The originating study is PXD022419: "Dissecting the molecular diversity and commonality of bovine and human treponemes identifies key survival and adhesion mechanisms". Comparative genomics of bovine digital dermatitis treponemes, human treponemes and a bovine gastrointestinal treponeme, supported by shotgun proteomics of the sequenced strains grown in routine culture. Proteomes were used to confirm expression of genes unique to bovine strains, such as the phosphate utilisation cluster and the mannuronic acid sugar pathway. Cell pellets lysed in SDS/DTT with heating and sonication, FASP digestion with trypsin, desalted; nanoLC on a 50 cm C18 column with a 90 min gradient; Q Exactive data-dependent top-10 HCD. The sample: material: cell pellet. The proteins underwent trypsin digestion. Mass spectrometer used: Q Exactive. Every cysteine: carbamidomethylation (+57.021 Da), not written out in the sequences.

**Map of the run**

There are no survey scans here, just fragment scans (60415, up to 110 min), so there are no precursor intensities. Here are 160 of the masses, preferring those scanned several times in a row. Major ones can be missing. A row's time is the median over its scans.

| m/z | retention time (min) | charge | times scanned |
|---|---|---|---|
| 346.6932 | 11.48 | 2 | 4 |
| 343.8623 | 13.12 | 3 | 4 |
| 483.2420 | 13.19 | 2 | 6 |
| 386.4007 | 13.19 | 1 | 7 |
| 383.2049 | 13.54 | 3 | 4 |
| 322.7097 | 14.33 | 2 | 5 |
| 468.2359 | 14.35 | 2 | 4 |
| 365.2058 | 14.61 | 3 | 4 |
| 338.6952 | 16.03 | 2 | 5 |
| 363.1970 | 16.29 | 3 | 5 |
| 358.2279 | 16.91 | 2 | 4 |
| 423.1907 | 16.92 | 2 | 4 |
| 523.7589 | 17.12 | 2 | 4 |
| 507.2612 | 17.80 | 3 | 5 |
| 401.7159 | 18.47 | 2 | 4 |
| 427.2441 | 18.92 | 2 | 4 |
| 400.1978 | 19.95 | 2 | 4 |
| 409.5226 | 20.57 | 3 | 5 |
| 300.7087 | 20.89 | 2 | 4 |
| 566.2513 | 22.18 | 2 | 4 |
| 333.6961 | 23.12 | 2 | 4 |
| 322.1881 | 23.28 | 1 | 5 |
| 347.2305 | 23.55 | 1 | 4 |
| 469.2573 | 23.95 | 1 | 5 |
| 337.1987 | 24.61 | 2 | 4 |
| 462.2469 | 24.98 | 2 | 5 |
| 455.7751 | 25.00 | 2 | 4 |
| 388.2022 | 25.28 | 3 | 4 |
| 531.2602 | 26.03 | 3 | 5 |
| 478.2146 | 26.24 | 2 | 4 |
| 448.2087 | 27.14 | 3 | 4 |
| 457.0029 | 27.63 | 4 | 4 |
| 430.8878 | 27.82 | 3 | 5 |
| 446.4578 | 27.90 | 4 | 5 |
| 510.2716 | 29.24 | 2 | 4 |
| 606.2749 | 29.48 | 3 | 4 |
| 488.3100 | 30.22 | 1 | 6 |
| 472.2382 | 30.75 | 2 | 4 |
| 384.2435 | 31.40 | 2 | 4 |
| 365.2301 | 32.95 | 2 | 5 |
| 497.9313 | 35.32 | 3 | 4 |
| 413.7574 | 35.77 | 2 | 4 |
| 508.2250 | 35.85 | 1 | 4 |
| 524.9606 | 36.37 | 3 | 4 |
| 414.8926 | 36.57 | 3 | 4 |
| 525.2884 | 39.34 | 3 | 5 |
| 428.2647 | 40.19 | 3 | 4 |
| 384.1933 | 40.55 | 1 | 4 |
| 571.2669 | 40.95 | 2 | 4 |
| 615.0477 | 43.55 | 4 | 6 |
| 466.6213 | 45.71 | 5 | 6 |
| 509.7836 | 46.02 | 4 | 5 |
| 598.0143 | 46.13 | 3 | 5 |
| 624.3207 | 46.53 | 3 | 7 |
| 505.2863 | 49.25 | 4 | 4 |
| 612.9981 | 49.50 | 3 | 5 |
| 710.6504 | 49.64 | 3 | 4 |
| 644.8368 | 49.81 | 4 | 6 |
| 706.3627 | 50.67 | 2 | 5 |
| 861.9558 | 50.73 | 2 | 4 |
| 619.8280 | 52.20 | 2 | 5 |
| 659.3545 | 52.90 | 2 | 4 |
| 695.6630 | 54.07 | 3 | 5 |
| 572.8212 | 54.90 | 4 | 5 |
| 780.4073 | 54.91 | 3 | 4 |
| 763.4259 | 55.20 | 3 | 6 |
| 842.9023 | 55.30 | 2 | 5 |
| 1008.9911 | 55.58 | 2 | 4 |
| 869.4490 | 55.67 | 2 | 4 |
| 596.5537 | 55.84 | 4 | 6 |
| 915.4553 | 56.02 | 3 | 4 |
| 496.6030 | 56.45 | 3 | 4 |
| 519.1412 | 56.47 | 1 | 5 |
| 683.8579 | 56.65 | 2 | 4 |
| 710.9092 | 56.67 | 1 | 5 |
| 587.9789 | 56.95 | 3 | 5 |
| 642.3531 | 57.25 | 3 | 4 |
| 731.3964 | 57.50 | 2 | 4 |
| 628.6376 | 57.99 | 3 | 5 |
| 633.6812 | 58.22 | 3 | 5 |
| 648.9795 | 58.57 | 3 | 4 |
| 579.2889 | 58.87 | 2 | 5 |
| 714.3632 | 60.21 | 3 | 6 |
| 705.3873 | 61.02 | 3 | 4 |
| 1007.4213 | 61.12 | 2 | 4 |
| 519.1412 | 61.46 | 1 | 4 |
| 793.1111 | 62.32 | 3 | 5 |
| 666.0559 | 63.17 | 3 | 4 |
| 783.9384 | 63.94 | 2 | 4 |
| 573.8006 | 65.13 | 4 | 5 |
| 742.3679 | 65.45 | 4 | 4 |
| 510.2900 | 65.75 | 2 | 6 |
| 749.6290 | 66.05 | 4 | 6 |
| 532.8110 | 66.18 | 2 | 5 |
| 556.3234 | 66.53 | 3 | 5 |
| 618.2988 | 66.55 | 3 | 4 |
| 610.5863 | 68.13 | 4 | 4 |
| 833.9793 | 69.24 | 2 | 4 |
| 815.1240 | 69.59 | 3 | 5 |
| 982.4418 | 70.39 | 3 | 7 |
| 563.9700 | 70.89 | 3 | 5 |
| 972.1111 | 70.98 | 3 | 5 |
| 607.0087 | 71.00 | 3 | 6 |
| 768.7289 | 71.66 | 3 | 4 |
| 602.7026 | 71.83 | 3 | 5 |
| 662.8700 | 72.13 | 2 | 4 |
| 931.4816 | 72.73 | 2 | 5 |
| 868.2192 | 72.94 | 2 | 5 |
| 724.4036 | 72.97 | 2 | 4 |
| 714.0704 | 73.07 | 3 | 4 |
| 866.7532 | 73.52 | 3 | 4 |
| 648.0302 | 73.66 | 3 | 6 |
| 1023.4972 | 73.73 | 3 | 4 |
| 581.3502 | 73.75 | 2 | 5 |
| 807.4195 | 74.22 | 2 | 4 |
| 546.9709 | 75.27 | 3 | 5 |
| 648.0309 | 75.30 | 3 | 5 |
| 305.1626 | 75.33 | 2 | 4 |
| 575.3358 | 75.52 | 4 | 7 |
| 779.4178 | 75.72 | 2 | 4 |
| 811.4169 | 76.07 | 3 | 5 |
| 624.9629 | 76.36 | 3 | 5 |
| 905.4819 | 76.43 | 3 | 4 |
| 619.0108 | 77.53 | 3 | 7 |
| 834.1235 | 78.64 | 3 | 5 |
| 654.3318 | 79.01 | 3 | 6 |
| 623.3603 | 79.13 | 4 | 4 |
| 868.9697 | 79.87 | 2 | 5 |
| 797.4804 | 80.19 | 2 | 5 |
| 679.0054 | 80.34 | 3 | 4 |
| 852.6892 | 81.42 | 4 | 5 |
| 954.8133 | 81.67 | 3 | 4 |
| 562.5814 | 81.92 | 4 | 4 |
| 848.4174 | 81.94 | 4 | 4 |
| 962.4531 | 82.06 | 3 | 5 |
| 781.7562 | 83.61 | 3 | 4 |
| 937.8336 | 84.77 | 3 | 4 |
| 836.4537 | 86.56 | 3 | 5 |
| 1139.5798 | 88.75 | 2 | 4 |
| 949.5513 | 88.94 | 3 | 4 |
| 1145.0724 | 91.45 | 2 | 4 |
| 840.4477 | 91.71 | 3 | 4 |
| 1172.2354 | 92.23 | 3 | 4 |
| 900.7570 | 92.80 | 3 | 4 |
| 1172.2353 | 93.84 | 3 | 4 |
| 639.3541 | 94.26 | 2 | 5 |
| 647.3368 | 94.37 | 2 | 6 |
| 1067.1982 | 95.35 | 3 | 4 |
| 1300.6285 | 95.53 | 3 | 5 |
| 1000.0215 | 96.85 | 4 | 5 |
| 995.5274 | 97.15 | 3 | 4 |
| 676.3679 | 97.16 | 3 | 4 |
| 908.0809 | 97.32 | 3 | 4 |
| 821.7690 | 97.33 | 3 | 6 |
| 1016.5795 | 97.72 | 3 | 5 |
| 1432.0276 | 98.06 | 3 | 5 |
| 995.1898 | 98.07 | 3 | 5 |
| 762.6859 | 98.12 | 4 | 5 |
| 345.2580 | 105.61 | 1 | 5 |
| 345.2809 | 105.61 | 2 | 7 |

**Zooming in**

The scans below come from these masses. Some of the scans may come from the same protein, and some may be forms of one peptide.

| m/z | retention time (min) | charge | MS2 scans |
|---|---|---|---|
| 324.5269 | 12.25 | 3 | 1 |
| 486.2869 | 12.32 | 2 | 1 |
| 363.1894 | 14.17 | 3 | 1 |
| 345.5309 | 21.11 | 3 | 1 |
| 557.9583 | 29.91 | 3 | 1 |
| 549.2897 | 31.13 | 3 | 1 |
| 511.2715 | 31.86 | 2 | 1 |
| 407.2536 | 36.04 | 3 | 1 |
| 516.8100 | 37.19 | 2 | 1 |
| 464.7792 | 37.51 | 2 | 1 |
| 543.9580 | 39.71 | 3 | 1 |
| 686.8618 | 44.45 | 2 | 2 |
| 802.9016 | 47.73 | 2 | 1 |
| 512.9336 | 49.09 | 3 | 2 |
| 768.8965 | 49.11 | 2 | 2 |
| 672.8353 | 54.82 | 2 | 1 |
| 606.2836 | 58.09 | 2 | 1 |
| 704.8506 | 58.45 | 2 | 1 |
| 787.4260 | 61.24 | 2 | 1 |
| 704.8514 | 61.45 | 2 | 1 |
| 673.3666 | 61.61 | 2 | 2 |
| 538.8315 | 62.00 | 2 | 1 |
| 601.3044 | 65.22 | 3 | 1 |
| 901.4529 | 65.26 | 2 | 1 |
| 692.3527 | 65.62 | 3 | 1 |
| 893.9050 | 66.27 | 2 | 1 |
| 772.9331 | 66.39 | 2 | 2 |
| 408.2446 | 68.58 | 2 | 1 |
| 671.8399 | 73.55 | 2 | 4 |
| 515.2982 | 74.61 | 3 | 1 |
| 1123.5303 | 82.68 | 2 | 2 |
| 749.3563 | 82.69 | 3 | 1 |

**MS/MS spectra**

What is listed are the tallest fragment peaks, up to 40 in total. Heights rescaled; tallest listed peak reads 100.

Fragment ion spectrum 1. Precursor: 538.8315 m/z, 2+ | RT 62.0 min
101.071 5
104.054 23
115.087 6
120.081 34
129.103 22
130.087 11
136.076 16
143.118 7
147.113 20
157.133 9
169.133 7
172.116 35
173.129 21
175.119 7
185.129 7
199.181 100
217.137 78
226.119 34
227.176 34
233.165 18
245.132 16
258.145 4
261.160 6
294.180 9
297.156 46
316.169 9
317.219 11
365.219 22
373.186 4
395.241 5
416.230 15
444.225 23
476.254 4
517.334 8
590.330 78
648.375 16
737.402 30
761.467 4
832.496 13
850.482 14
Fragment matches: y1 +K 147.113 | y2 +F 294.180 | y3 +A 365.219 | y5 +PQ 590.330 | y6 +F 737.402 | y7 +I 850.482 | b2 +LI 227.176 | y1-H2O 129.103 | y1-NH3 130.087 | y4-NH3 476.254 | a2 199.181 | int(PQ) 226.119 | int(IF-CO) 233.165 | int(IF) 261.160 | int(PQA) 297.156 | int(FPQ) 373.186 | int(FPQA) 444.225 | Imm-Q 101.071 | Imm-F 120.081
Best match: LIIFPQAFK
Est. probability: 0.99
Probably mixed in: MIAIMSLGIK (2+), giving b2 245.132 | b3 316.169 | y3 317.219 | y5 517.334 | y6 648.375 | y8 832.496

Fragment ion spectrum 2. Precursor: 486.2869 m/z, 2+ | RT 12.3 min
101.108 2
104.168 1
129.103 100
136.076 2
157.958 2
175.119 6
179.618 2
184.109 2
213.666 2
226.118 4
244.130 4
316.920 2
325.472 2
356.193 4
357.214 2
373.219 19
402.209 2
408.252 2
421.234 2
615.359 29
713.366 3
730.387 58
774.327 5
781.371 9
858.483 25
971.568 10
Fragment matches: y1 +R 175.119 | y3 +PT 373.219 | y5 +KN 615.359 | y6 +D 730.387 | y7 +K 858.483 | b3 +LKD 357.214 | y3-NH3 356.193 | y6-NH3 713.366 | y7-NH3 2+ 421.234 | p 971.568 | int(KD) 244.130 | Imm-K 101.108
Best match: LKDKNPTR
Est. probability: 0.99

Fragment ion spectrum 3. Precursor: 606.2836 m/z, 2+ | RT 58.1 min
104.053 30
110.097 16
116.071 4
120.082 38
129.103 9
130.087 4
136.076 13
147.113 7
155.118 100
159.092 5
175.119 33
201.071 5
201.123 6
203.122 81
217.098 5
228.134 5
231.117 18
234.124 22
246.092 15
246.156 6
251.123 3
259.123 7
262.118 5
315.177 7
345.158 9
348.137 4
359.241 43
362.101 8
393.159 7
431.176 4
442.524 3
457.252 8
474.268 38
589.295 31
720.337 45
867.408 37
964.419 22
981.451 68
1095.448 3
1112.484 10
Fragment matches: y1 +R 175.119 | y2 +A 246.156 | y3 +L 359.241 | y4 +D 474.268 | y5 +D 589.295 | y6 +M 720.337 | y7 +F 867.408 | y8 +N 981.451 | y9 +M 1112.484 | b2 +VM 231.117 | b3 +N 345.158 | y8-NH3 964.419 | a2 203.122 | int(NF-CO) 234.124 | int(MN) 246.092 | int(NF) 262.118 | int(MDD) 362.101 | int(MNF) 393.159 | Imm-M 104.053 | Imm-F 120.082
Best match: VMNFMDDLAR
Est. probability: 0.99

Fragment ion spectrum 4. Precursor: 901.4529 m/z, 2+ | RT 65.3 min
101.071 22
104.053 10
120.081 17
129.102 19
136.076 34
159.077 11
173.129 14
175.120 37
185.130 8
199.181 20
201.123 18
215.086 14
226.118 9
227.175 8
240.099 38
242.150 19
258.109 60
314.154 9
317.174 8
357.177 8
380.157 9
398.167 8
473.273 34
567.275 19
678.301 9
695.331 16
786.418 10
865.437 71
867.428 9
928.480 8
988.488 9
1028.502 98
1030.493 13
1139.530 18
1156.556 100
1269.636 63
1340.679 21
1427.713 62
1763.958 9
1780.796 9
Fragment matches: y1 +R 175.120 | y5 567.275 | y6 +Q 695.331 | y8 +GL 865.437 | y9 +Y 1028.502 | y10 +Q 1156.556 | y11 +L 1269.636 | y12 +A 1340.679 | y13 +S 1427.713 | y6-NH3 678.301 | y10-NH3 1139.530 | b3-H2O 258.109 | b4-H2O 357.177 | int(SA) 159.077 | int(TV-CO) 173.129 | int(AL) 185.130 | int(TV) 201.123 | int(LQ) 242.150 | Imm-Q 101.071 | Imm-M 104.053 | Imm-F 120.081 | Imm-Y 136.076
Best match: SSTVSALQYGLQGMGFR
Est. probability: 0.99

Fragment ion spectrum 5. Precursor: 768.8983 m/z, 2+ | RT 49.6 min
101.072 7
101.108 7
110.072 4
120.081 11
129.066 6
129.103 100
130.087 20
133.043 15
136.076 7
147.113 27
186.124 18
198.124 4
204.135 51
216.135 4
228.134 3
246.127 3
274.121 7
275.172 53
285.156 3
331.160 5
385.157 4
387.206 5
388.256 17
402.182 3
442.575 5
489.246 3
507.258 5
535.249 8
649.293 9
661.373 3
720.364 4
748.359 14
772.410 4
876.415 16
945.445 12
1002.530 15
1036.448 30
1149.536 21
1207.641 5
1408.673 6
Fragment matches: y1 +K 147.113 | y2 +G 204.135 | y3 +A 275.172 | y4 +L 388.256 | y6 +CL 661.373 | y10 1002.530 | y14 1408.673 | b2 +KS 216.135 | b3 +D 331.160 | b5 +GF 535.249 | b7 +GG 649.293 | b8 +V 748.359 | b9 +Q 876.415 | b10 +C 1036.448 | b11 +L 1149.536 | y1-H2O 129.103 | y1-NH3 130.087 | y2-H2O 186.124 | y7-NH3 772.410 | b2-H2O 198.124 | a1 101.108 | a5 507.258 | a8 720.364 | int(AG) 129.066 | int(VQ) 228.134 | int(CL-CO) 246.127 | int(CL) 274.121 | int(GVQ) 285.156 | int(CLL) 387.206 | int(QCL) 402.182 | Imm-Q 101.072 | Imm-F 120.081 | Imm-C(cam) 133.043
Best match: KSDGFGGVQCLLAGK
Est. probability: 0.99

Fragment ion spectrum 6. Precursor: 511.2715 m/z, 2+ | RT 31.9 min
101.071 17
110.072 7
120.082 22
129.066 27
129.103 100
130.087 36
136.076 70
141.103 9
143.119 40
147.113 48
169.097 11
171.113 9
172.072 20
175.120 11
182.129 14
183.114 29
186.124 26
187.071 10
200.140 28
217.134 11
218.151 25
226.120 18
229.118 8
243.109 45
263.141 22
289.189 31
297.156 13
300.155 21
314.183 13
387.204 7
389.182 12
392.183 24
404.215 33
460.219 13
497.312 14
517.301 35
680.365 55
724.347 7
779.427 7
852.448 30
Fragment matches: y1 +K 147.113 | y2 +A 218.151 | y3 +A 289.189 | y4 +D 404.215 | y5 +L 517.301 | y6 +Y 680.365 | y7 +V 779.427 | b2 +AG 129.066 | b3 +N 243.109 | y1-H2O 129.103 | y1-NH3 130.087 | y2-H2O 200.140 | a2 101.071 | int(GN) 172.072 | int(DA) 187.071 | int(LD) 229.118 | int(VY) 263.141 | int(LDA) 300.155 | int(YLD) 392.183 | Imm-Y 136.076
Best match: AGNVYLDAAK
Est. probability: 0.99

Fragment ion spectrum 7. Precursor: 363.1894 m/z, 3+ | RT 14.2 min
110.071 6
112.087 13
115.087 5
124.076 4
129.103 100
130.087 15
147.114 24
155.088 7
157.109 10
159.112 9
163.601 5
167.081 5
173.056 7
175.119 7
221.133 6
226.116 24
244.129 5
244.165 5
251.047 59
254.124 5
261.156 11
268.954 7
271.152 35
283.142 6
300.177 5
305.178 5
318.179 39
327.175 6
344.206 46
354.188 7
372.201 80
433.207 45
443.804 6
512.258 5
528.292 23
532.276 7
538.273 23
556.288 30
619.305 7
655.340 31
Fragment matches: y1 +K 147.114 | y2 +N 261.156 | y3 +G 318.179 | y4 +D 433.207 | y5 +V 532.276 | y6 +S 619.305 | b2 +RN 271.152 | b3 +T 372.201 | b5 +PS 556.288 | y1-H2O 129.103 | y1-NH3 130.087 | y2-NH3 244.129 | b2-NH3 254.124 | b3-H2O 354.188 | b5-H2O 538.273 | a3 344.206 | a5 528.292 | int(DG) 173.056 | Imm-R-NH3 112.087
Best match: RNTPSVDGNK
Est. probability: 0.99

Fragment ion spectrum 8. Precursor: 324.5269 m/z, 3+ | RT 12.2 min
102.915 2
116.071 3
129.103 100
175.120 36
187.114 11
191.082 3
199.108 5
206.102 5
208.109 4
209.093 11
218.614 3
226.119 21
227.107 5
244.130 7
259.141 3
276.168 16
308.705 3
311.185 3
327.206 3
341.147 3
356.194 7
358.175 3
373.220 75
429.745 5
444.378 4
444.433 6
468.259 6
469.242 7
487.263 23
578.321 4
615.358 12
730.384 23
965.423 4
The same neutral mass as scan 2, in a different charge state and at about the same time. The peaks in common include that scan's y1, y3, y5 and y6.
Fragment matches: y1 +R 175.120 | y2 +T 276.168 | y3 +P 373.220 | y3 2+ 187.114 | y4 +N 487.263 | y5 +K 615.358 | y6 +D 730.384 | y7 2+ +K 429.745 | y2-NH3 259.141 | y3-NH3 356.194 | int(PT) 199.108 | int(KD) 244.130 | int(DKN) 358.175
Best match: LKDKNPTR
Est. probability: 0.99

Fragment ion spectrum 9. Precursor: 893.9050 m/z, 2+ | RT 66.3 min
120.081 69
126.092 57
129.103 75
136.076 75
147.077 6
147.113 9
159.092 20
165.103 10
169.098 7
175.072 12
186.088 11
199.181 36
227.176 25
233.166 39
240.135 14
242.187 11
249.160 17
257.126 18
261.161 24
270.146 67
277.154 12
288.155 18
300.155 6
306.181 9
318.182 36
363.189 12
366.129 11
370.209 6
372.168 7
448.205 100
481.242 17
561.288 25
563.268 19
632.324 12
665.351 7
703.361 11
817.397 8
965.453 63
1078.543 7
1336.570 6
Fragment matches: y4 448.205 | y5 +I 561.288 | y6 +A 632.324 | y7 +A 703.361 | y8 +N 817.397 | y12 1336.570 | b2 +SS 175.072 | b3 +L 288.155 | b3-H2O 270.146 | a2 147.077 | int(NAA) 257.126 | int(YSD) 366.129 | int(NAAI) 370.209 | int(WNA) 372.168 | Imm-Y 136.076 | Imm-W 159.092
Best match: SSLYSDMWNAAIKGDE
Est. probability: 0.99

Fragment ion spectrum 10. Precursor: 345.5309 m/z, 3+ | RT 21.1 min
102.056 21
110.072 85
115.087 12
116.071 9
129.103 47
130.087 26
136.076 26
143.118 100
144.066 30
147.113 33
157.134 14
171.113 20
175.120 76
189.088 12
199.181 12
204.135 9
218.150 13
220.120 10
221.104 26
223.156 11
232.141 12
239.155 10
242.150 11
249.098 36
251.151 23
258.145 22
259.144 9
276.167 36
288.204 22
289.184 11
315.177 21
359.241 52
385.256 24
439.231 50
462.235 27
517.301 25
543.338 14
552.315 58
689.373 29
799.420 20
Fragment matches: y1 +R 175.120 | y2 +L 288.204 | y3 +P 385.256 | b2 +LH 251.151 | a2 223.156 | Imm-E 102.056 | Imm-H 110.072
Best match: LHAQAEPLR
Est. probability: 0.95

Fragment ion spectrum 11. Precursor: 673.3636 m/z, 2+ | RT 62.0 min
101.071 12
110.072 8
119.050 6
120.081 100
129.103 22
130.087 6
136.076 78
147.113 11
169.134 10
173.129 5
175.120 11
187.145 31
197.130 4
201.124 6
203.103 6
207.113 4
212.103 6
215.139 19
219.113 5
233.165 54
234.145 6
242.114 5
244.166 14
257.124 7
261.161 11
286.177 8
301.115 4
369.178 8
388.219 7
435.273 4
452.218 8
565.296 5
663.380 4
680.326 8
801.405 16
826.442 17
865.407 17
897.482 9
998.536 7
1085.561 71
Fragment matches: y1 +R 175.120 | y3 +FI 435.273 | y5 +VE 663.380 | y6 +Y 826.442 | y7 +A 897.482 | y8 +T 998.536 | y9 +S 1085.561 | b2 +FI 261.161 | a2 233.165 | int(IS-CO) 173.129 | int(IS) 201.124 | Imm-F 120.081 | Imm-Y 136.076
Best match: FISTAYVEFIR
Est. probability: 0.99

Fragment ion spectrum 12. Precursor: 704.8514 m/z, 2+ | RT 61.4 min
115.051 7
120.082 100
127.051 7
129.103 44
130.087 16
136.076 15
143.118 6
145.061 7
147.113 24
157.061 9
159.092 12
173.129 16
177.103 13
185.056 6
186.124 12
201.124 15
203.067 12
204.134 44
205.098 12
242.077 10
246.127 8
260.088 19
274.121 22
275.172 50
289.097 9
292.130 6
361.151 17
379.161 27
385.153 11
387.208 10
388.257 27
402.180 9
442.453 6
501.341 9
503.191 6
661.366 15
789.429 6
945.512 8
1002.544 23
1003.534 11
Against scan 5, this peptide measures about 128.09 Da lighter. Shared peaks include that scan's y1, y2, y3, y4, y6 and y10. Moved by the same mass: scan 5's b3 to 203.067 (b2 here).
Fragment matches: y1 +K 147.113 | y2 +G 204.134 | y3 +A 275.172 | y4 +L 388.257 | y5 +L 501.341 | y6 +C 661.366 | y7 +Q 789.429 | y9 +GV 945.512 | y10 +G 1002.544 | b2 +SD 203.067 | b3 +G 260.088 | y1-H2O 129.103 | y1-NH3 130.087 | y2-H2O 186.124 | b2-H2O 185.056 | b3-H2O 242.077 | b6-H2O 503.191 | int(GG) 115.051 | int(GF-CO) 177.103 | int(GF) 205.098 | int(CL-CO) 246.127 | int(CL) 274.121 | int(QC) 289.097 | int(CLL) 387.208 | int(QCL) 402.180 | Imm-F 120.082
Best match: SDGFGGVQCLLAGK
Est. probability: 0.99

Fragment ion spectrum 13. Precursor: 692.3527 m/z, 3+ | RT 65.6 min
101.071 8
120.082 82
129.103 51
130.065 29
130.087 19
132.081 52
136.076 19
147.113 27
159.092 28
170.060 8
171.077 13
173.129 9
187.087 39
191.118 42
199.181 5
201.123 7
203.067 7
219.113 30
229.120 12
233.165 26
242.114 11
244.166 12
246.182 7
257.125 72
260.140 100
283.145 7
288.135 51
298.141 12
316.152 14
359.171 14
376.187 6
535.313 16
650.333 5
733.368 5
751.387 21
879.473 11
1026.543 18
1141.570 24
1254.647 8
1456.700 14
Fragment matches: y1 +K 147.113 | y2 +V 246.182 | y5 +TST 535.313 | y6 +D 650.333 | y7 +T 751.387 | y8 +K 879.473 | y9 +F 1026.543 | y10 +D 1141.570 | y11 +L 1254.647 | y13 +DS 1456.700 | b2 +TW 288.135 | b3 +A 359.171 | y1-H2O 129.103 | y1-NH3 130.087 | y7-H2O 733.368 | a2 260.140 | int(SL-CO) 173.129 | int(AF-CO) 191.118 | int(SL) 201.123 | int(DS) 203.067 | int(AF) 219.113 | int(ID) 229.120 | int(IDS-H2O) 298.141 | int(IDS) 316.152 | int(FID) 376.187 | Imm-F 120.082 | Imm-W 159.092
Best match: TWAFIDSLDFKTDTSTVK
Est. probability: 0.99

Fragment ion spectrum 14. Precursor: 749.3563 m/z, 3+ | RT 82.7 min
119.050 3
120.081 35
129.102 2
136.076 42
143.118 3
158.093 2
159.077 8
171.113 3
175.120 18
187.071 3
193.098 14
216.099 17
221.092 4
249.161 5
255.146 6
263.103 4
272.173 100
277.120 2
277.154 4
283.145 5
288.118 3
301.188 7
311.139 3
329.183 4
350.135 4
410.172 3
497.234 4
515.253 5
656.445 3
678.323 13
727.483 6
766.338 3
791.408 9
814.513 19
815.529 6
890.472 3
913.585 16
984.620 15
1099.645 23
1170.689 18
Fragment matches: y1 +R 175.120 | y2 +P 272.173 | y4 +QD 515.253 | y5 +Y 678.323 | y6 +L 791.408 | y7 +V 890.472 | b2 +GY 221.092 | y1-NH3 158.093 | y2-NH3 255.146 | b7-H2O 766.338 | a2 193.098 | int(GE) 187.071 | int(YI-CO) 249.161 | int(FD) 263.103 | int(YI) 277.154 | int(YF-CO) 283.145 | int(TGE) 288.118 | int(YF) 311.139 | int(GEY) 350.135 | int(FFD) 410.172 | Imm-F 120.081 | Imm-Y 136.076
Best match: GYTGEYIYFFDVLYQDPR
Est. probability: 0.90
Probably mixed in: TGGLADAVSALALALR (2+), giving b2 159.077 | b3 216.099 | b4 329.183 | y6 656.445 | y7 727.483 | y8 814.513 | y9 913.585 | y10 984.620 | y11 1099.645 | y12 1170.689

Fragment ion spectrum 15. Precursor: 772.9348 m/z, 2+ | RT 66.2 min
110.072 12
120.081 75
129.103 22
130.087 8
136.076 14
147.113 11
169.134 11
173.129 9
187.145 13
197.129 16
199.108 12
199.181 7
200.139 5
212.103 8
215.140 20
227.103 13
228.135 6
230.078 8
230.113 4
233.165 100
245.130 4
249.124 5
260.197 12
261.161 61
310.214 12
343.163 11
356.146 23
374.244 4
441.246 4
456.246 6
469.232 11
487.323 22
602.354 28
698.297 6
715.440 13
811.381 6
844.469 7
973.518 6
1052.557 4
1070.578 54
Fragment matches: y1 +K 147.113 | y2 +L 260.197 | y4 +NI 487.323 | y5 +N(deam) 602.354 | y6 +I 715.440 | y7 +E 844.469 | y8 +E 973.518 | y9 +P 1070.578 | b2 +FI 261.161 | b3 +I 374.244 | y1-H2O 129.103 | y1-NH3 130.087 | y9-H2O 1052.557 | a2 233.165 | int(IT-CO) 187.145 | int(IT-H2O) 197.129 | int(TP) 199.108 | int(NI-CO) 200.139 | int(IT) 215.140 | int(PE) 227.103 | int(NI) 228.135 | int(N(deam)N) 230.078 | int(IN(deam)N) 343.163 | int(PEE) 356.146 | int(IN(deam)NI) 456.246 | int(PEEI) 469.232 | int(PEEIN(deam)N) 698.297 | Imm-F 120.081
Best match: FIITPEEIN(deam)NILK
Est. probability: 0.95

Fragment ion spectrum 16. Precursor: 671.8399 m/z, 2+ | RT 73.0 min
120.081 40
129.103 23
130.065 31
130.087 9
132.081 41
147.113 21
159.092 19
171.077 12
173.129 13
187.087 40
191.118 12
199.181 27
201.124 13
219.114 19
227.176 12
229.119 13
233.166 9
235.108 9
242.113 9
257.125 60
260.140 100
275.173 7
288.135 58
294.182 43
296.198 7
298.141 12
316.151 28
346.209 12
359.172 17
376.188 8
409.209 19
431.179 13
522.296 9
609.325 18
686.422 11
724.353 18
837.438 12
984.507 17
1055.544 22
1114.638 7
Against scan 13, this peptide measures about 732.37 Da lighter. Recurring here: scan 13's b2, b3 and y1. Shifted by that mass: that scan's y10 to 409.209 (y3 here).
Fragment matches: y1 +K 147.113 | y2 +F 294.182 | y3 +D 409.209 | y4 +L 522.296 | y5 +S 609.325 | y6 +D 724.353 | y7 +I 837.438 | y8 +F 984.507 | y9 +A 1055.544 | b2 +TW 288.135 | b3 +A 359.172 | y1-H2O 129.103 | y1-NH3 130.087 | a2 260.140 | int(SL-CO) 173.129 | int(AF-CO) 191.118 | int(SL) 201.124 | int(AF) 219.114 | int(ID) 229.119 | int(IDS-H2O) 298.141 | int(IDS) 316.151 | int(FID) 376.188 | int(DSLD) 431.179 | Imm-F 120.081 | Imm-W 159.092
Best match: TWAFIDSLDFK
Est. probability: 0.99

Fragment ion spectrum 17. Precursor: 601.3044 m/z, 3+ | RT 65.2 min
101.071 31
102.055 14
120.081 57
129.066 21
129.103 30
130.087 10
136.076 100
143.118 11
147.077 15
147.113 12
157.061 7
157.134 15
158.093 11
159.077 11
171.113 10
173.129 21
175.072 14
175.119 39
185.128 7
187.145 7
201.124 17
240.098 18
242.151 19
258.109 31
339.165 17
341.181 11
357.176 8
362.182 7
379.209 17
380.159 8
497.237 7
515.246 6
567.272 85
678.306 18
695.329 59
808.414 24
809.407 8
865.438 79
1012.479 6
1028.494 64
Same neutral mass as scan 4, in a different charge state and at about the same time. Shared peaks include that scan's y1, y5, y6, y8 and y9.
Fragment matches: y1 +R 175.119 | y3 +GF 379.209 | y5 +GM 567.272 | y6 +Q 695.329 | y7 +L 808.414 | y8 +G 865.438 | y9 +Y 1028.494 | b2 +SS 175.072 | y1-NH3 158.093 | y3-NH3 362.182 | y6-NH3 678.306 | b2-H2O 157.061 | b3-H2O 258.109 | b4-H2O 357.176 | b6-H2O 515.246 | a2 147.077 | int(GL-CO) 143.118 | int(AL-CO) 157.134 | int(SA) 159.077 | int(GL) 171.113 | int(TV-CO) 173.129 | int(AL) 185.128 | int(TV) 201.124 | int(LQ) 242.151 | Imm-Q 101.071 | Imm-F 120.081 | Imm-Y 136.076
Best match: SSTVSALQYGLQGMGFR
Est. probability: 0.99

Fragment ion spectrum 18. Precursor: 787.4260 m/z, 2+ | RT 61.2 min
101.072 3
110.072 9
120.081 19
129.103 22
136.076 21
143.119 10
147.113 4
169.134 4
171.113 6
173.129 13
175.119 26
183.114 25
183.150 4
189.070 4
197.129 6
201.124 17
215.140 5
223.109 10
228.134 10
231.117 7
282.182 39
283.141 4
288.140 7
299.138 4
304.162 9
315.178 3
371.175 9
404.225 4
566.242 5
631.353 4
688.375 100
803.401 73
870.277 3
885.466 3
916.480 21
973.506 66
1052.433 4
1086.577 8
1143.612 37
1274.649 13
Fragment matches: y1 +R 175.119 | y4 +ASA 404.225 | y7 +GGL 631.353 | y8 +G 688.375 | y9 +N(deam) 803.401 | y10 +L 916.480 | y11 +G 973.506 | y13 +GL 1143.612 | y14 +M 1274.649 | b2 +VT 201.124 | y3-H2O 315.178 | b2-H2O 183.114 | b3-H2O 282.182 | a2 173.129 | int(GL-CO) 143.119 | int(GL) 171.113 | int(MG) 189.070 | int(GLG) 228.134 | int(VM) 231.117 | int(VMG) 288.140
Best match: VTVMGLGLN(deam)GGGLASAR
Est. probability: 0.99

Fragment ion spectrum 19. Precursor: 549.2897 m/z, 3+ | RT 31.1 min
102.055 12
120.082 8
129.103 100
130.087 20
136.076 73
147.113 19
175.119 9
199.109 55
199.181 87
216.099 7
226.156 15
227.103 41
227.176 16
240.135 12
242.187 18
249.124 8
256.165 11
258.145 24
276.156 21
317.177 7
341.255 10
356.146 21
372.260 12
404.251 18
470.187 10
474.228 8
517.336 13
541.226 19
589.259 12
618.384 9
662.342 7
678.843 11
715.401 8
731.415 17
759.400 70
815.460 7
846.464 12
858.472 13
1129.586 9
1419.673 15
Fragment matches: y1 +K 147.113 | y2 +E 276.156 | y3 +K 404.251 | y4 +L 517.336 | y5 +T 618.384 | y12 1419.673 | b2 +IL 227.176 | y1-H2O 129.103 | y1-NH3 130.087 | y2-H2O 258.145 | y6-NH3 715.401 | y7-CH4SO 815.460 | y10-CH4SO 1129.586 | a2 199.181 | int(PEE) 356.146 | int(PEEN) 470.187 | int(PEENA) 541.226 | Imm-E 102.055
Best match: ILPEENAM(ox)NTLKEK
Est. probability: 0.90

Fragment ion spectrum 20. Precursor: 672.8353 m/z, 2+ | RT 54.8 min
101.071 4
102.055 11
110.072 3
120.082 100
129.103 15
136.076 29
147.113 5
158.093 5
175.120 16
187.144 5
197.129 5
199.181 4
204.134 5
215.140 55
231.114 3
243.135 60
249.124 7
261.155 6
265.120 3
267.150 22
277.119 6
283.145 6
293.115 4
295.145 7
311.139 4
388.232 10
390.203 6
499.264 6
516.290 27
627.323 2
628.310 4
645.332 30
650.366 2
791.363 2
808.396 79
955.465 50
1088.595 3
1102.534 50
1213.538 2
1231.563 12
Fragment matches: y1 +R 175.120 | y4 +GGV 388.232 | y5 +Q 516.290 | y6 +E 645.332 | y7 +Y 808.396 | y8 +F 955.465 | y9 +F 1102.534 | b2 +LE 243.135 | b3 +F 390.203 | y1-NH3 158.093 | y5-NH3 499.264 | y6-H2O 627.323 | y6-NH3 628.310 | y7-NH3 791.363 | a2 215.140 | int(EF-CO) 249.124 | int(YE-CO) 265.120 | int(FF-CO) 267.150 | int(EF) 277.119 | int(FY-CO) 283.145 | int(YE) 293.115 | int(FF) 295.145 | int(FY) 311.139 | Imm-Q 101.071 | Imm-E 102.055 | Imm-F 120.082 | Imm-Y 136.076
Best match: LEFFYEQGGVR
Est. probability: 0.99

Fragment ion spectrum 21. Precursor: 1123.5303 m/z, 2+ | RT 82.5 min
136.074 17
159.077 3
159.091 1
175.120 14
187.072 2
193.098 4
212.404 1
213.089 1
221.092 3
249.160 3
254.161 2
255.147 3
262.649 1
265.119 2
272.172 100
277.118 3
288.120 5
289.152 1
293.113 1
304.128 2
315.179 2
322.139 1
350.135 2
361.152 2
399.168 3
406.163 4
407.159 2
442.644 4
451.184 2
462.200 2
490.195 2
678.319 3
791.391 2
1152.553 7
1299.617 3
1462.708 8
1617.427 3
Same neutral mass as scan 14, in a different charge state and at about the same time. The peaks in common include that scan's b2, y1, y2, y5 and y6.
Fragment matches: y1 +R 175.120 | y2 +P 272.172 | y5 +YQD 678.319 | y6 +L 791.391 | y9 +FDV 1152.553 | y10 +F 1299.617 | y11 +Y 1462.708 | b2 +GY 221.092 | b3 +T 322.139 | y2-H2O 254.161 | y2-NH3 255.147 | b3-H2O 304.128 | b4-H2O 361.152 | b5-H2O 490.195 | a2 193.098 | int(TG) 159.077 | int(GE) 187.072 | int(YT) 265.119 | int(TGE) 288.120 | int(EY) 293.113 | int(GEY) 350.135 | int(YTGE) 451.184 | Imm-Y 136.074
Best match: GYTGEYIYFFDVLYQDPR
Est. probability: 0.99

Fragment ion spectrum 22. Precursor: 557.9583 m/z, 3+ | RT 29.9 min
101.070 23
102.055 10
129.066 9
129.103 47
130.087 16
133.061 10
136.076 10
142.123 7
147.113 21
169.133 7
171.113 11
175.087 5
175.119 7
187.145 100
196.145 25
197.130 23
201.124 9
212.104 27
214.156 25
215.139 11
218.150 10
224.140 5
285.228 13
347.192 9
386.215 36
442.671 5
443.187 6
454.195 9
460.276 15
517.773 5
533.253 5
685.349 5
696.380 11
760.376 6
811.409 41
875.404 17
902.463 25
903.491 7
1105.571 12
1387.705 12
Fragment matches: y1 +K 147.113 | y2 +A 218.150 | y4 +EI 460.276 | y10 1105.571 | y13 +PNA 1387.705 | b2 +IG 171.113 | y1-H2O 129.103 | y1-NH3 130.087 | y2-NH3 201.124 | y13-H2O 2+ 685.349 | Imm-E 102.055
Best match: IGNPNASDSEVKEIAK
Est. probability: 0.90

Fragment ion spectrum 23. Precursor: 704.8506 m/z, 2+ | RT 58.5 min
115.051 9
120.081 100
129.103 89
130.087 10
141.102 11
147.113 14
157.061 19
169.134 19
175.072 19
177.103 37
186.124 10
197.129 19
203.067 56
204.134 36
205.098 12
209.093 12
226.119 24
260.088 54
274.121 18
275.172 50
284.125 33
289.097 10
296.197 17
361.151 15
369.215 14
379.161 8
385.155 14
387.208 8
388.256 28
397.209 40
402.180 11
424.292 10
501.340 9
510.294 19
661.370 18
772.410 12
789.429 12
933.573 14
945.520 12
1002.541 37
Same precursor as scan 12, but 3 min earlier. Shared peaks include scan 12's y2, y3, y4, y5, y6, y7, y9 and y10.
Fragment matches: y1 +K 147.113 | y2 +G 204.134 | y3 +A 275.172 | y4 +L 388.256 | y5 +L 501.340 | y6 +C 661.370 | y7 +Q 789.429 | y9 +GV 945.520 | y10 +G 1002.541 | b2 +SD 203.067 | b3 +G 260.088 | y1-H2O 129.103 | y1-NH3 130.087 | y2-H2O 186.124 | y7-NH3 772.410 | a2 175.072 | int(GG) 115.051 | int(GF-CO) 177.103 | int(GF) 205.098 | int(CL) 274.121 | int(QC) 289.097 | int(CLL) 387.208 | int(QCL) 402.180 | Imm-F 120.081
Best match: SDGFGGVQCLLAGK
Est. probability: 0.99

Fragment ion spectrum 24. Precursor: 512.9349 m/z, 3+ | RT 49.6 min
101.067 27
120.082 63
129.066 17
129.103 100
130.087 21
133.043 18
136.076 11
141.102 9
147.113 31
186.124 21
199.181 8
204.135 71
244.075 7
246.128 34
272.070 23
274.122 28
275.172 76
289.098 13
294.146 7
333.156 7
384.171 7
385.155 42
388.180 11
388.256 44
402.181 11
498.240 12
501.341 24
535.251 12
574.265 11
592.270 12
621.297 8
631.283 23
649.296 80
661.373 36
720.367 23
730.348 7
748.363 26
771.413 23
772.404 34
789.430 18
The same neutral mass as scan 5, in a different charge state and at about the same time. Recurring here: scan 5's b5, b7, b8, y1, y2, y3, y4 and y6.
Fragment matches: y1 +K 147.113 | y2 +G 204.135 | y3 +A 275.172 | y4 +L 388.256 | y5 +L 501.341 | y6 +C 661.373 | y7 +Q 789.430 | b4 388.180 | b5 +F 535.251 | b6 +G 592.270 | b7 +G 649.296 | b8 +V 748.363 | y1-H2O 129.103 | y1-NH3 130.087 | y2-H2O 186.124 | y7-NH3 772.404 | b6-H2O 574.265 | b7-H2O 631.283 | b8-H2O 730.348 | a7 621.297 | a8 720.367 | int(AG) 129.066 | int(CL-CO) 246.128 | int(CL) 274.122 | int(QC) 289.098 | int(QCL) 402.181 | Imm-F 120.082 | Imm-C(cam) 133.043
Best match: KSDGFGGVQCLLAGK
Est. probability: 0.99

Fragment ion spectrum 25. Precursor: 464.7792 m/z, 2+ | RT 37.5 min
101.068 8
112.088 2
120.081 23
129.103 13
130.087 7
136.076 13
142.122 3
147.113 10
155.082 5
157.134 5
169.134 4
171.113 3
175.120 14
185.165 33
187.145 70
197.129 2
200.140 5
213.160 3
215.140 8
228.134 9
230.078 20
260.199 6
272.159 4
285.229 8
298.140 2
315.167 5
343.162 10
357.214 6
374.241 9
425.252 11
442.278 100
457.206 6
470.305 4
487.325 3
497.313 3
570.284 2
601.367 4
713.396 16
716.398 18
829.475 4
Fragment matches: y1 +K 147.113 | y2 +L 260.199 | y3 +N 374.241 | y4 +L 487.325 | y5 +N 601.367 | y6 +D 716.398 | y7 +I 829.475 | b2 +VI 213.160 | y1-H2O 129.103 | y1-NH3 130.087 | y3-NH3 357.214 | a2 185.165 | int(IDN) 343.162 | int(DNLN) 457.206
Best match: VIDNLNLK
Est. probability: 0.99

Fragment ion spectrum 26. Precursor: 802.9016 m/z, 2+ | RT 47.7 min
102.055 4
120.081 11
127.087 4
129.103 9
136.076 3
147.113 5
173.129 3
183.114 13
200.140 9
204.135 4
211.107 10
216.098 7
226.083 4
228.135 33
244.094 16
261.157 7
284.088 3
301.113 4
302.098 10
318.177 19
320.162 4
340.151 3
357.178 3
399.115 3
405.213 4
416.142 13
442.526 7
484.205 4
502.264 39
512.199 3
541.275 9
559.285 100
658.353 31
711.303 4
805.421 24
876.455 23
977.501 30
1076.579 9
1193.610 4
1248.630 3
Fragment matches: y1 +K 147.113 | y2 +G 204.135 | y3 +G 261.157 | y4 +G 318.177 | y5 +S 405.213 | y6 +P 502.264 | y7 +G 559.285 | y8 +V 658.353 | y9 +F 805.421 | y10 +A 876.455 | y11 +T 977.501 | y12 +V 1076.579 | y14 +GD 1248.630 | b2 +IN 228.135 | b3 +E 357.178 | y1-H2O 129.103 | y7-H2O 541.275 | b2-NH3 211.107 | b3-NH3 340.151 | b5-NH3 512.199 | a2 200.140 | int(NE-CO) 216.098 | int(NE-H2O) 226.083 | int(NE) 244.094 | int(EGD-H2O) 284.088 | int(NEG) 301.113 | int(EGD) 302.098 | int(TAF) 320.162 | int(NEGD) 416.142 | Imm-E 102.055 | Imm-F 120.081
Best match: INEGDVTAFVGPSGGGK
Est. probability: 0.99

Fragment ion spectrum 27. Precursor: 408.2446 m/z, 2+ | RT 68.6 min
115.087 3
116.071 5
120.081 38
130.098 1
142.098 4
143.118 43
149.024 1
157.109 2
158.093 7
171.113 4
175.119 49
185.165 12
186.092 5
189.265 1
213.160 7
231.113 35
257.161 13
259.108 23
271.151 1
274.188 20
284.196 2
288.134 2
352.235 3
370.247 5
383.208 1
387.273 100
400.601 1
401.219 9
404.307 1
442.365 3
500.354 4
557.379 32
Fragment matches: y1 +R 175.119 | y2 +V 274.188 | y3 +L 387.273 | y4 +I 500.354 | y5 +G 557.379 | b2 +(pyro)-QF 259.108 | y1-H2O 157.109 | y1-NH3 158.093 | y2-NH3 257.161 | y3-NH3 370.247 | a2 231.113 | a3 288.134 | int(GI-CO) 143.118 | int(GI) 171.113 | int(LV-CO) 185.165 | int(LV) 213.160 | int(GIL) 284.196 | Imm-F 120.081
Best match: (pyro)-QFGILVR
Est. probability: 0.99

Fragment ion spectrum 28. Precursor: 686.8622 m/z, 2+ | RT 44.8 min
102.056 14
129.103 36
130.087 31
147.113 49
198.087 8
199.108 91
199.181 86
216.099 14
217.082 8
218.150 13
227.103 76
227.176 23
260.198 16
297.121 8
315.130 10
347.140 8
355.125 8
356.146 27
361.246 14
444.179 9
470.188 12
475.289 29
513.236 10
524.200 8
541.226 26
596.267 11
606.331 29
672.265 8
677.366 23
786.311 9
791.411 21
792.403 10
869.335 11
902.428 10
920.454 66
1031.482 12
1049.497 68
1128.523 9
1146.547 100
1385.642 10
Relative to scan 19, the neutral mass is about 273.14 Da lighter. Recurring here: scan 19's b2 and y1. Shifted by that mass: scan 19's y12 to 1146.547 (y10 here).
Fragment matches: y1 +K 147.113 | y2 +L 260.198 | y3 +T 361.246 | y4 +N 475.289 | y5 +M 606.331 | y6 +A 677.366 | y7 +N 791.411 | y8 +E 920.454 | y9 +E 1049.497 | y10 +P 1146.547 | b2 +IL 227.176 | y1-H2O 129.103 | y1-NH3 130.087 | y9-H2O 1031.482 | a2 199.181 | int(NT-H2O) 198.087 | int(PE-CO) 199.108 | int(NT) 216.099 | int(PE) 227.103 | int(ENA-H2O) 297.121 | int(ENA) 315.130 | int(MNT) 347.140 | int(PEE) 356.146 | int(PEEN) 470.188 | int(PEENA) 541.226 | int(PEENAM) 672.265 | Imm-E 102.056
Best match: ILPEENAMNTLK
Est. probability: 0.99

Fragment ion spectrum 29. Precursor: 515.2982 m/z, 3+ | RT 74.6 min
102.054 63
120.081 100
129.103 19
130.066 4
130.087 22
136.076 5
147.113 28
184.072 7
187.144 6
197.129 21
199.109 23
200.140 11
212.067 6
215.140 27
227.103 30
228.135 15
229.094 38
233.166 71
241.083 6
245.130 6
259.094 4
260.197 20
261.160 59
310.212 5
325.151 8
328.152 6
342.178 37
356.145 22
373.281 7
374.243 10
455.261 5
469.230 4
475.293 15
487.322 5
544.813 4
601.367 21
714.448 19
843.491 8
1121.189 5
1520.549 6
Compared with scan 15, this peptide measures about 0.98 Da lighter. Shared peaks include scan 15's b2, b3, y1, y2 and y4. Moved by the same mass: that scan's y5 to 601.367, y6 to 714.448, y7 to 843.491.
Fragment matches: y1 +K 147.113 | y2 +L 260.197 | y3 +I 373.281 | y3 2+ 187.144 | y4 +N 487.322 | y5 +N 601.367 | y6 +I 714.448 | y7 +E 843.491 | b2 +FI 261.160 | b3 +I 374.243 | b4 +T 475.293 | y1-H2O 129.103 | y1-NH3 130.087 | a2 233.166 | int(IT-H2O) 197.129 | int(TP) 199.109 | int(IN-CO) 200.140 | int(IT) 215.140 | int(PE) 227.103 | int(IN) 228.135 | int(NN) 229.094 | int(EE-H2O) 241.083 | int(EE) 259.094 | int(TPE) 328.152 | int(INN) 342.178 | int(PEE) 356.145 | int(INNI) 455.261 | int(PEEI) 469.230 | Imm-E 102.054 | Imm-F 120.081
Best match: FIITPEEINNILK
Est. probability: 0.99

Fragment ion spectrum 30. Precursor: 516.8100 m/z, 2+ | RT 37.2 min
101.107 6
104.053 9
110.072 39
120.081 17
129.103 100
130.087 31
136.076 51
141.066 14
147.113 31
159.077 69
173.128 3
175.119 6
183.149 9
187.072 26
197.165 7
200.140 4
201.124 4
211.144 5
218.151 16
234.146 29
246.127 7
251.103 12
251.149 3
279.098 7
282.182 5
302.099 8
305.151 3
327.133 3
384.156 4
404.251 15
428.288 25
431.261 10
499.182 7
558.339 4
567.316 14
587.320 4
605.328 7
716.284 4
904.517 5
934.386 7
Fragment matches: y1 +K 147.113 | y2 +A 218.151 | y4 +PI 428.288 | y8 904.517 | b5 605.328 | y1-H2O 129.103 | y1-NH3 130.087 | y2-H2O 200.140 | y2-NH3 201.124 | b5-H2O 587.320 | a1 101.107 | int(PIA) 282.182 | Imm-F 120.081
Best match: KLDFTPIAK
Est. probability: 0.99

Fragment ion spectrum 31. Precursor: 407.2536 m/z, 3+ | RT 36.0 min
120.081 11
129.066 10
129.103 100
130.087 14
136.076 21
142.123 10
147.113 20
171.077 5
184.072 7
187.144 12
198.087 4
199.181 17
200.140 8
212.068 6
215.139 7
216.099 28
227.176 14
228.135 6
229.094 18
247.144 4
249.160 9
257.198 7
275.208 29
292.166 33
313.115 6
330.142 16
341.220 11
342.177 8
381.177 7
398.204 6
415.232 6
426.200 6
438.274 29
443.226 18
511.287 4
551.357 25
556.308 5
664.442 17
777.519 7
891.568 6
Fragment matches: y1 +K 147.113 | y2 +K 275.208 | y3 +Y 438.274 | y4 +I 551.357 | y5 +L 664.442 | y6 +L 777.519 | y7 +N 891.568 | b2 +IT 215.139 | b4 +NN 443.226 | b5 +L 556.308 | y1-H2O 129.103 | y1-NH3 130.087 | y2-H2O 257.198 | b4-NH3 426.200 | a2 187.144 | a4 415.232 | int(TNN) 330.142 | int(NLL) 341.220 | int(NNL) 342.177 | Imm-Y 136.076
Best match: ITNNLLIYKK
Est. probability: 0.99

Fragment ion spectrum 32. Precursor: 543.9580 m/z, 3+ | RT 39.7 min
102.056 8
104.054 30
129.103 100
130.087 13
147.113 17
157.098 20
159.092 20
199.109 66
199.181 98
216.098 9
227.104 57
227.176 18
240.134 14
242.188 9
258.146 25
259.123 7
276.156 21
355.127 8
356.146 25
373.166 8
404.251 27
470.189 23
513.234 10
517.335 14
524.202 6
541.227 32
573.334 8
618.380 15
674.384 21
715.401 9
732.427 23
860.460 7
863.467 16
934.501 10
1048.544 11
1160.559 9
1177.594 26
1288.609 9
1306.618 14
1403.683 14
Relative to scan 19, the neutral mass is about 16.00 Da lighter. Shared peaks include scan 19's b2, y1, y2, y3, y4 and y5. Shifted by that mass: that scan's y12 to 1403.683.
Fragment matches: y1 +K 147.113 | y2 +E 276.156 | y3 +K 404.251 | y4 +L 517.335 | y5 +T 618.380 | y6 +N 732.427 | y7 +M 863.467 | y8 +A 934.501 | y9 +N 1048.544 | y10 +E 1177.594 | y11 +E 1306.618 | y12 +P 1403.683 | b2 +IL 227.176 | y1-H2O 129.103 | y1-NH3 130.087 | y2-H2O 258.146 | y6-NH3 715.401 | y10-NH3 1160.559 | y11-H2O 1288.609 | a2 199.181 | int(PE-CO) 199.109 | int(NT) 216.098 | int(PE) 227.104 | int(LK) 242.188 | int(PEE) 356.146 | int(PEEN) 470.189 | int(PEENA) 541.227 | Imm-E 102.056 | Imm-M 104.054
Best match: ILPEENAMNTLKEK
Est. probability: 0.99

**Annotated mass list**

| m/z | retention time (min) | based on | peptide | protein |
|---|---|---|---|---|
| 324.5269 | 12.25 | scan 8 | LKDKNPTR | Lipoprotein (A0AAF1DBI8) |
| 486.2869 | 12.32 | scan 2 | LKDKNPTR | Lipoprotein (A0AAF1DBI8) |
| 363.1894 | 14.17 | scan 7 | RNTPSVDGNK | Lipoprotein (A0AAF1DBI8) |
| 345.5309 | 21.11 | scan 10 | LHAQAEPLR | murD |
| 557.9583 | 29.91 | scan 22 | IGNPNASDSEVKEIAK | ABC transporter ATP-binding protein (A0A0B7GWI6) |
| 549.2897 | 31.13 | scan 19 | ILPEENAM(ox)NTLKEK | Lipoprotein (A0AAF1DBI8) |
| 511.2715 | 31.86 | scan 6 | AGNVYLDAAK | murD |
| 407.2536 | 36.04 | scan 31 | ITNNLLIYKK | Lipoprotein (A0AAF1DBI8) |
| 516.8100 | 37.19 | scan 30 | KLDFTPIAK | murD |
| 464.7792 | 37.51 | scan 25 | VIDNLNLK | ABC transporter ATP-binding protein (A0A0B7GWI6) |
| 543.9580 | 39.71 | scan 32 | ILPEENAMNTLKEK | Lipoprotein (A0AAF1DBI8) |
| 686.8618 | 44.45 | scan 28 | ILPEENAMNTLK | Lipoprotein (A0AAF1DBI8) |
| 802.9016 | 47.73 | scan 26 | INEGDVTAFVGPSGGGK | ABC transporter ATP-binding protein (A0A0B7GWI6) |
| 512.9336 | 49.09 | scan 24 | KSDGFGGVQCLLAGK | Lipoprotein (A0AAF1DBI8) |
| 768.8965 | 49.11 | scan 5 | KSDGFGGVQCLLAGK | Lipoprotein (A0AAF1DBI8) |
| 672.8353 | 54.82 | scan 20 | LEFFYEQGGVR | murD |
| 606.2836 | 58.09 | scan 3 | VMNFMDDLAR | ABC transporter ATP-binding protein (A0A0B7GWI6) |
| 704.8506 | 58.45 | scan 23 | SDGFGGVQCLLAGK | Lipoprotein (A0AAF1DBI8) |
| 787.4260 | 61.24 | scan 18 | VTVMGLGLN(deam)GGGLASAR | murD |
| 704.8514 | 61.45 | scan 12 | SDGFGGVQCLLAGK | Lipoprotein (A0AAF1DBI8) |
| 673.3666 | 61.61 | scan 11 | FISTAYVEFIR | Putative glutamine transport system permease protein GlnP (A0A0B7GWK8) |
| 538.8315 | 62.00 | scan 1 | LIIFPQAFK | Putative glutamine transport system permease protein GlnP (A0A0B7GWK8) |
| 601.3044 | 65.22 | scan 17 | SSTVSALQYGLQGMGFR | murD |
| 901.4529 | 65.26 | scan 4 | SSTVSALQYGLQGMGFR | murD |
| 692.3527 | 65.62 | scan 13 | TWAFIDSLDFKTDTSTVK | Lipoprotein (A0AAF1DBI8) |
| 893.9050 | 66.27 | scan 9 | SSLYSDMWNAAIKGDE | ABC transporter ATP-binding protein (A0A0B7GWI6) |
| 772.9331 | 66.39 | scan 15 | FIITPEEIN(deam)NILK | Lipoprotein (A0AAF1DBI8) |
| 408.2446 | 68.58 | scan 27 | (pyro)-QFGILVR | Lipoprotein (A0AAF1DBI8) |
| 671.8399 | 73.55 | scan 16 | TWAFIDSLDFK | Lipoprotein (A0AAF1DBI8) |
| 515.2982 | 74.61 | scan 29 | FIITPEEINNILK | Lipoprotein (A0AAF1DBI8) |
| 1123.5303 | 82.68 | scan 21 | GYTGEYIYFFDVLYQDPR | Lipoprotein (A0AAF1DBI8) |
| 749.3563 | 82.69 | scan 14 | GYTGEYIYFFDVLYQDPR | Lipoprotein (A0AAF1DBI8) |

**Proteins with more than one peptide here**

- Scans 1 and 11: 2 peptides of Putative glutamine transport system permease protein GlnP (FUT82_03685, A0A0B7GWK8, Treponema phagedenis). These scans cover residues 51-61 and 147-155 of its 229 residues.
- Scans 2, 5, 7, 8, 12, 13, 14, 15, 16, 19, 21, 23, 24, 27, 28, 29, 31 and 32: 12 peptides of Lipoprotein (FUT82_01820, A0AAF1DBI8, Treponema phagedenis). These scans cover residues 36-133 and 150-162 of its 206 residues.
- Scans 3, 9, 22, 25 and 26: 5 peptides of ABC transporter ATP-binding protein (FUT82_03880, A0A0B7GWI6, Treponema phagedenis). These scans cover residues 291-300, 346-370, 427-442 and 556-571 of its 571 residues.
- Scans 4, 6, 10, 17, 18, 20 and 30: 6 peptides of UDP-N-acetylmuramoylalanine--D-glutamate ligase (murD, A0AAE6IUK7, Treponema phagedenis). These scans cover residues 13-29, 89-98, 125-141, 271-279, 342-352 and 386-394 of its 480 residues.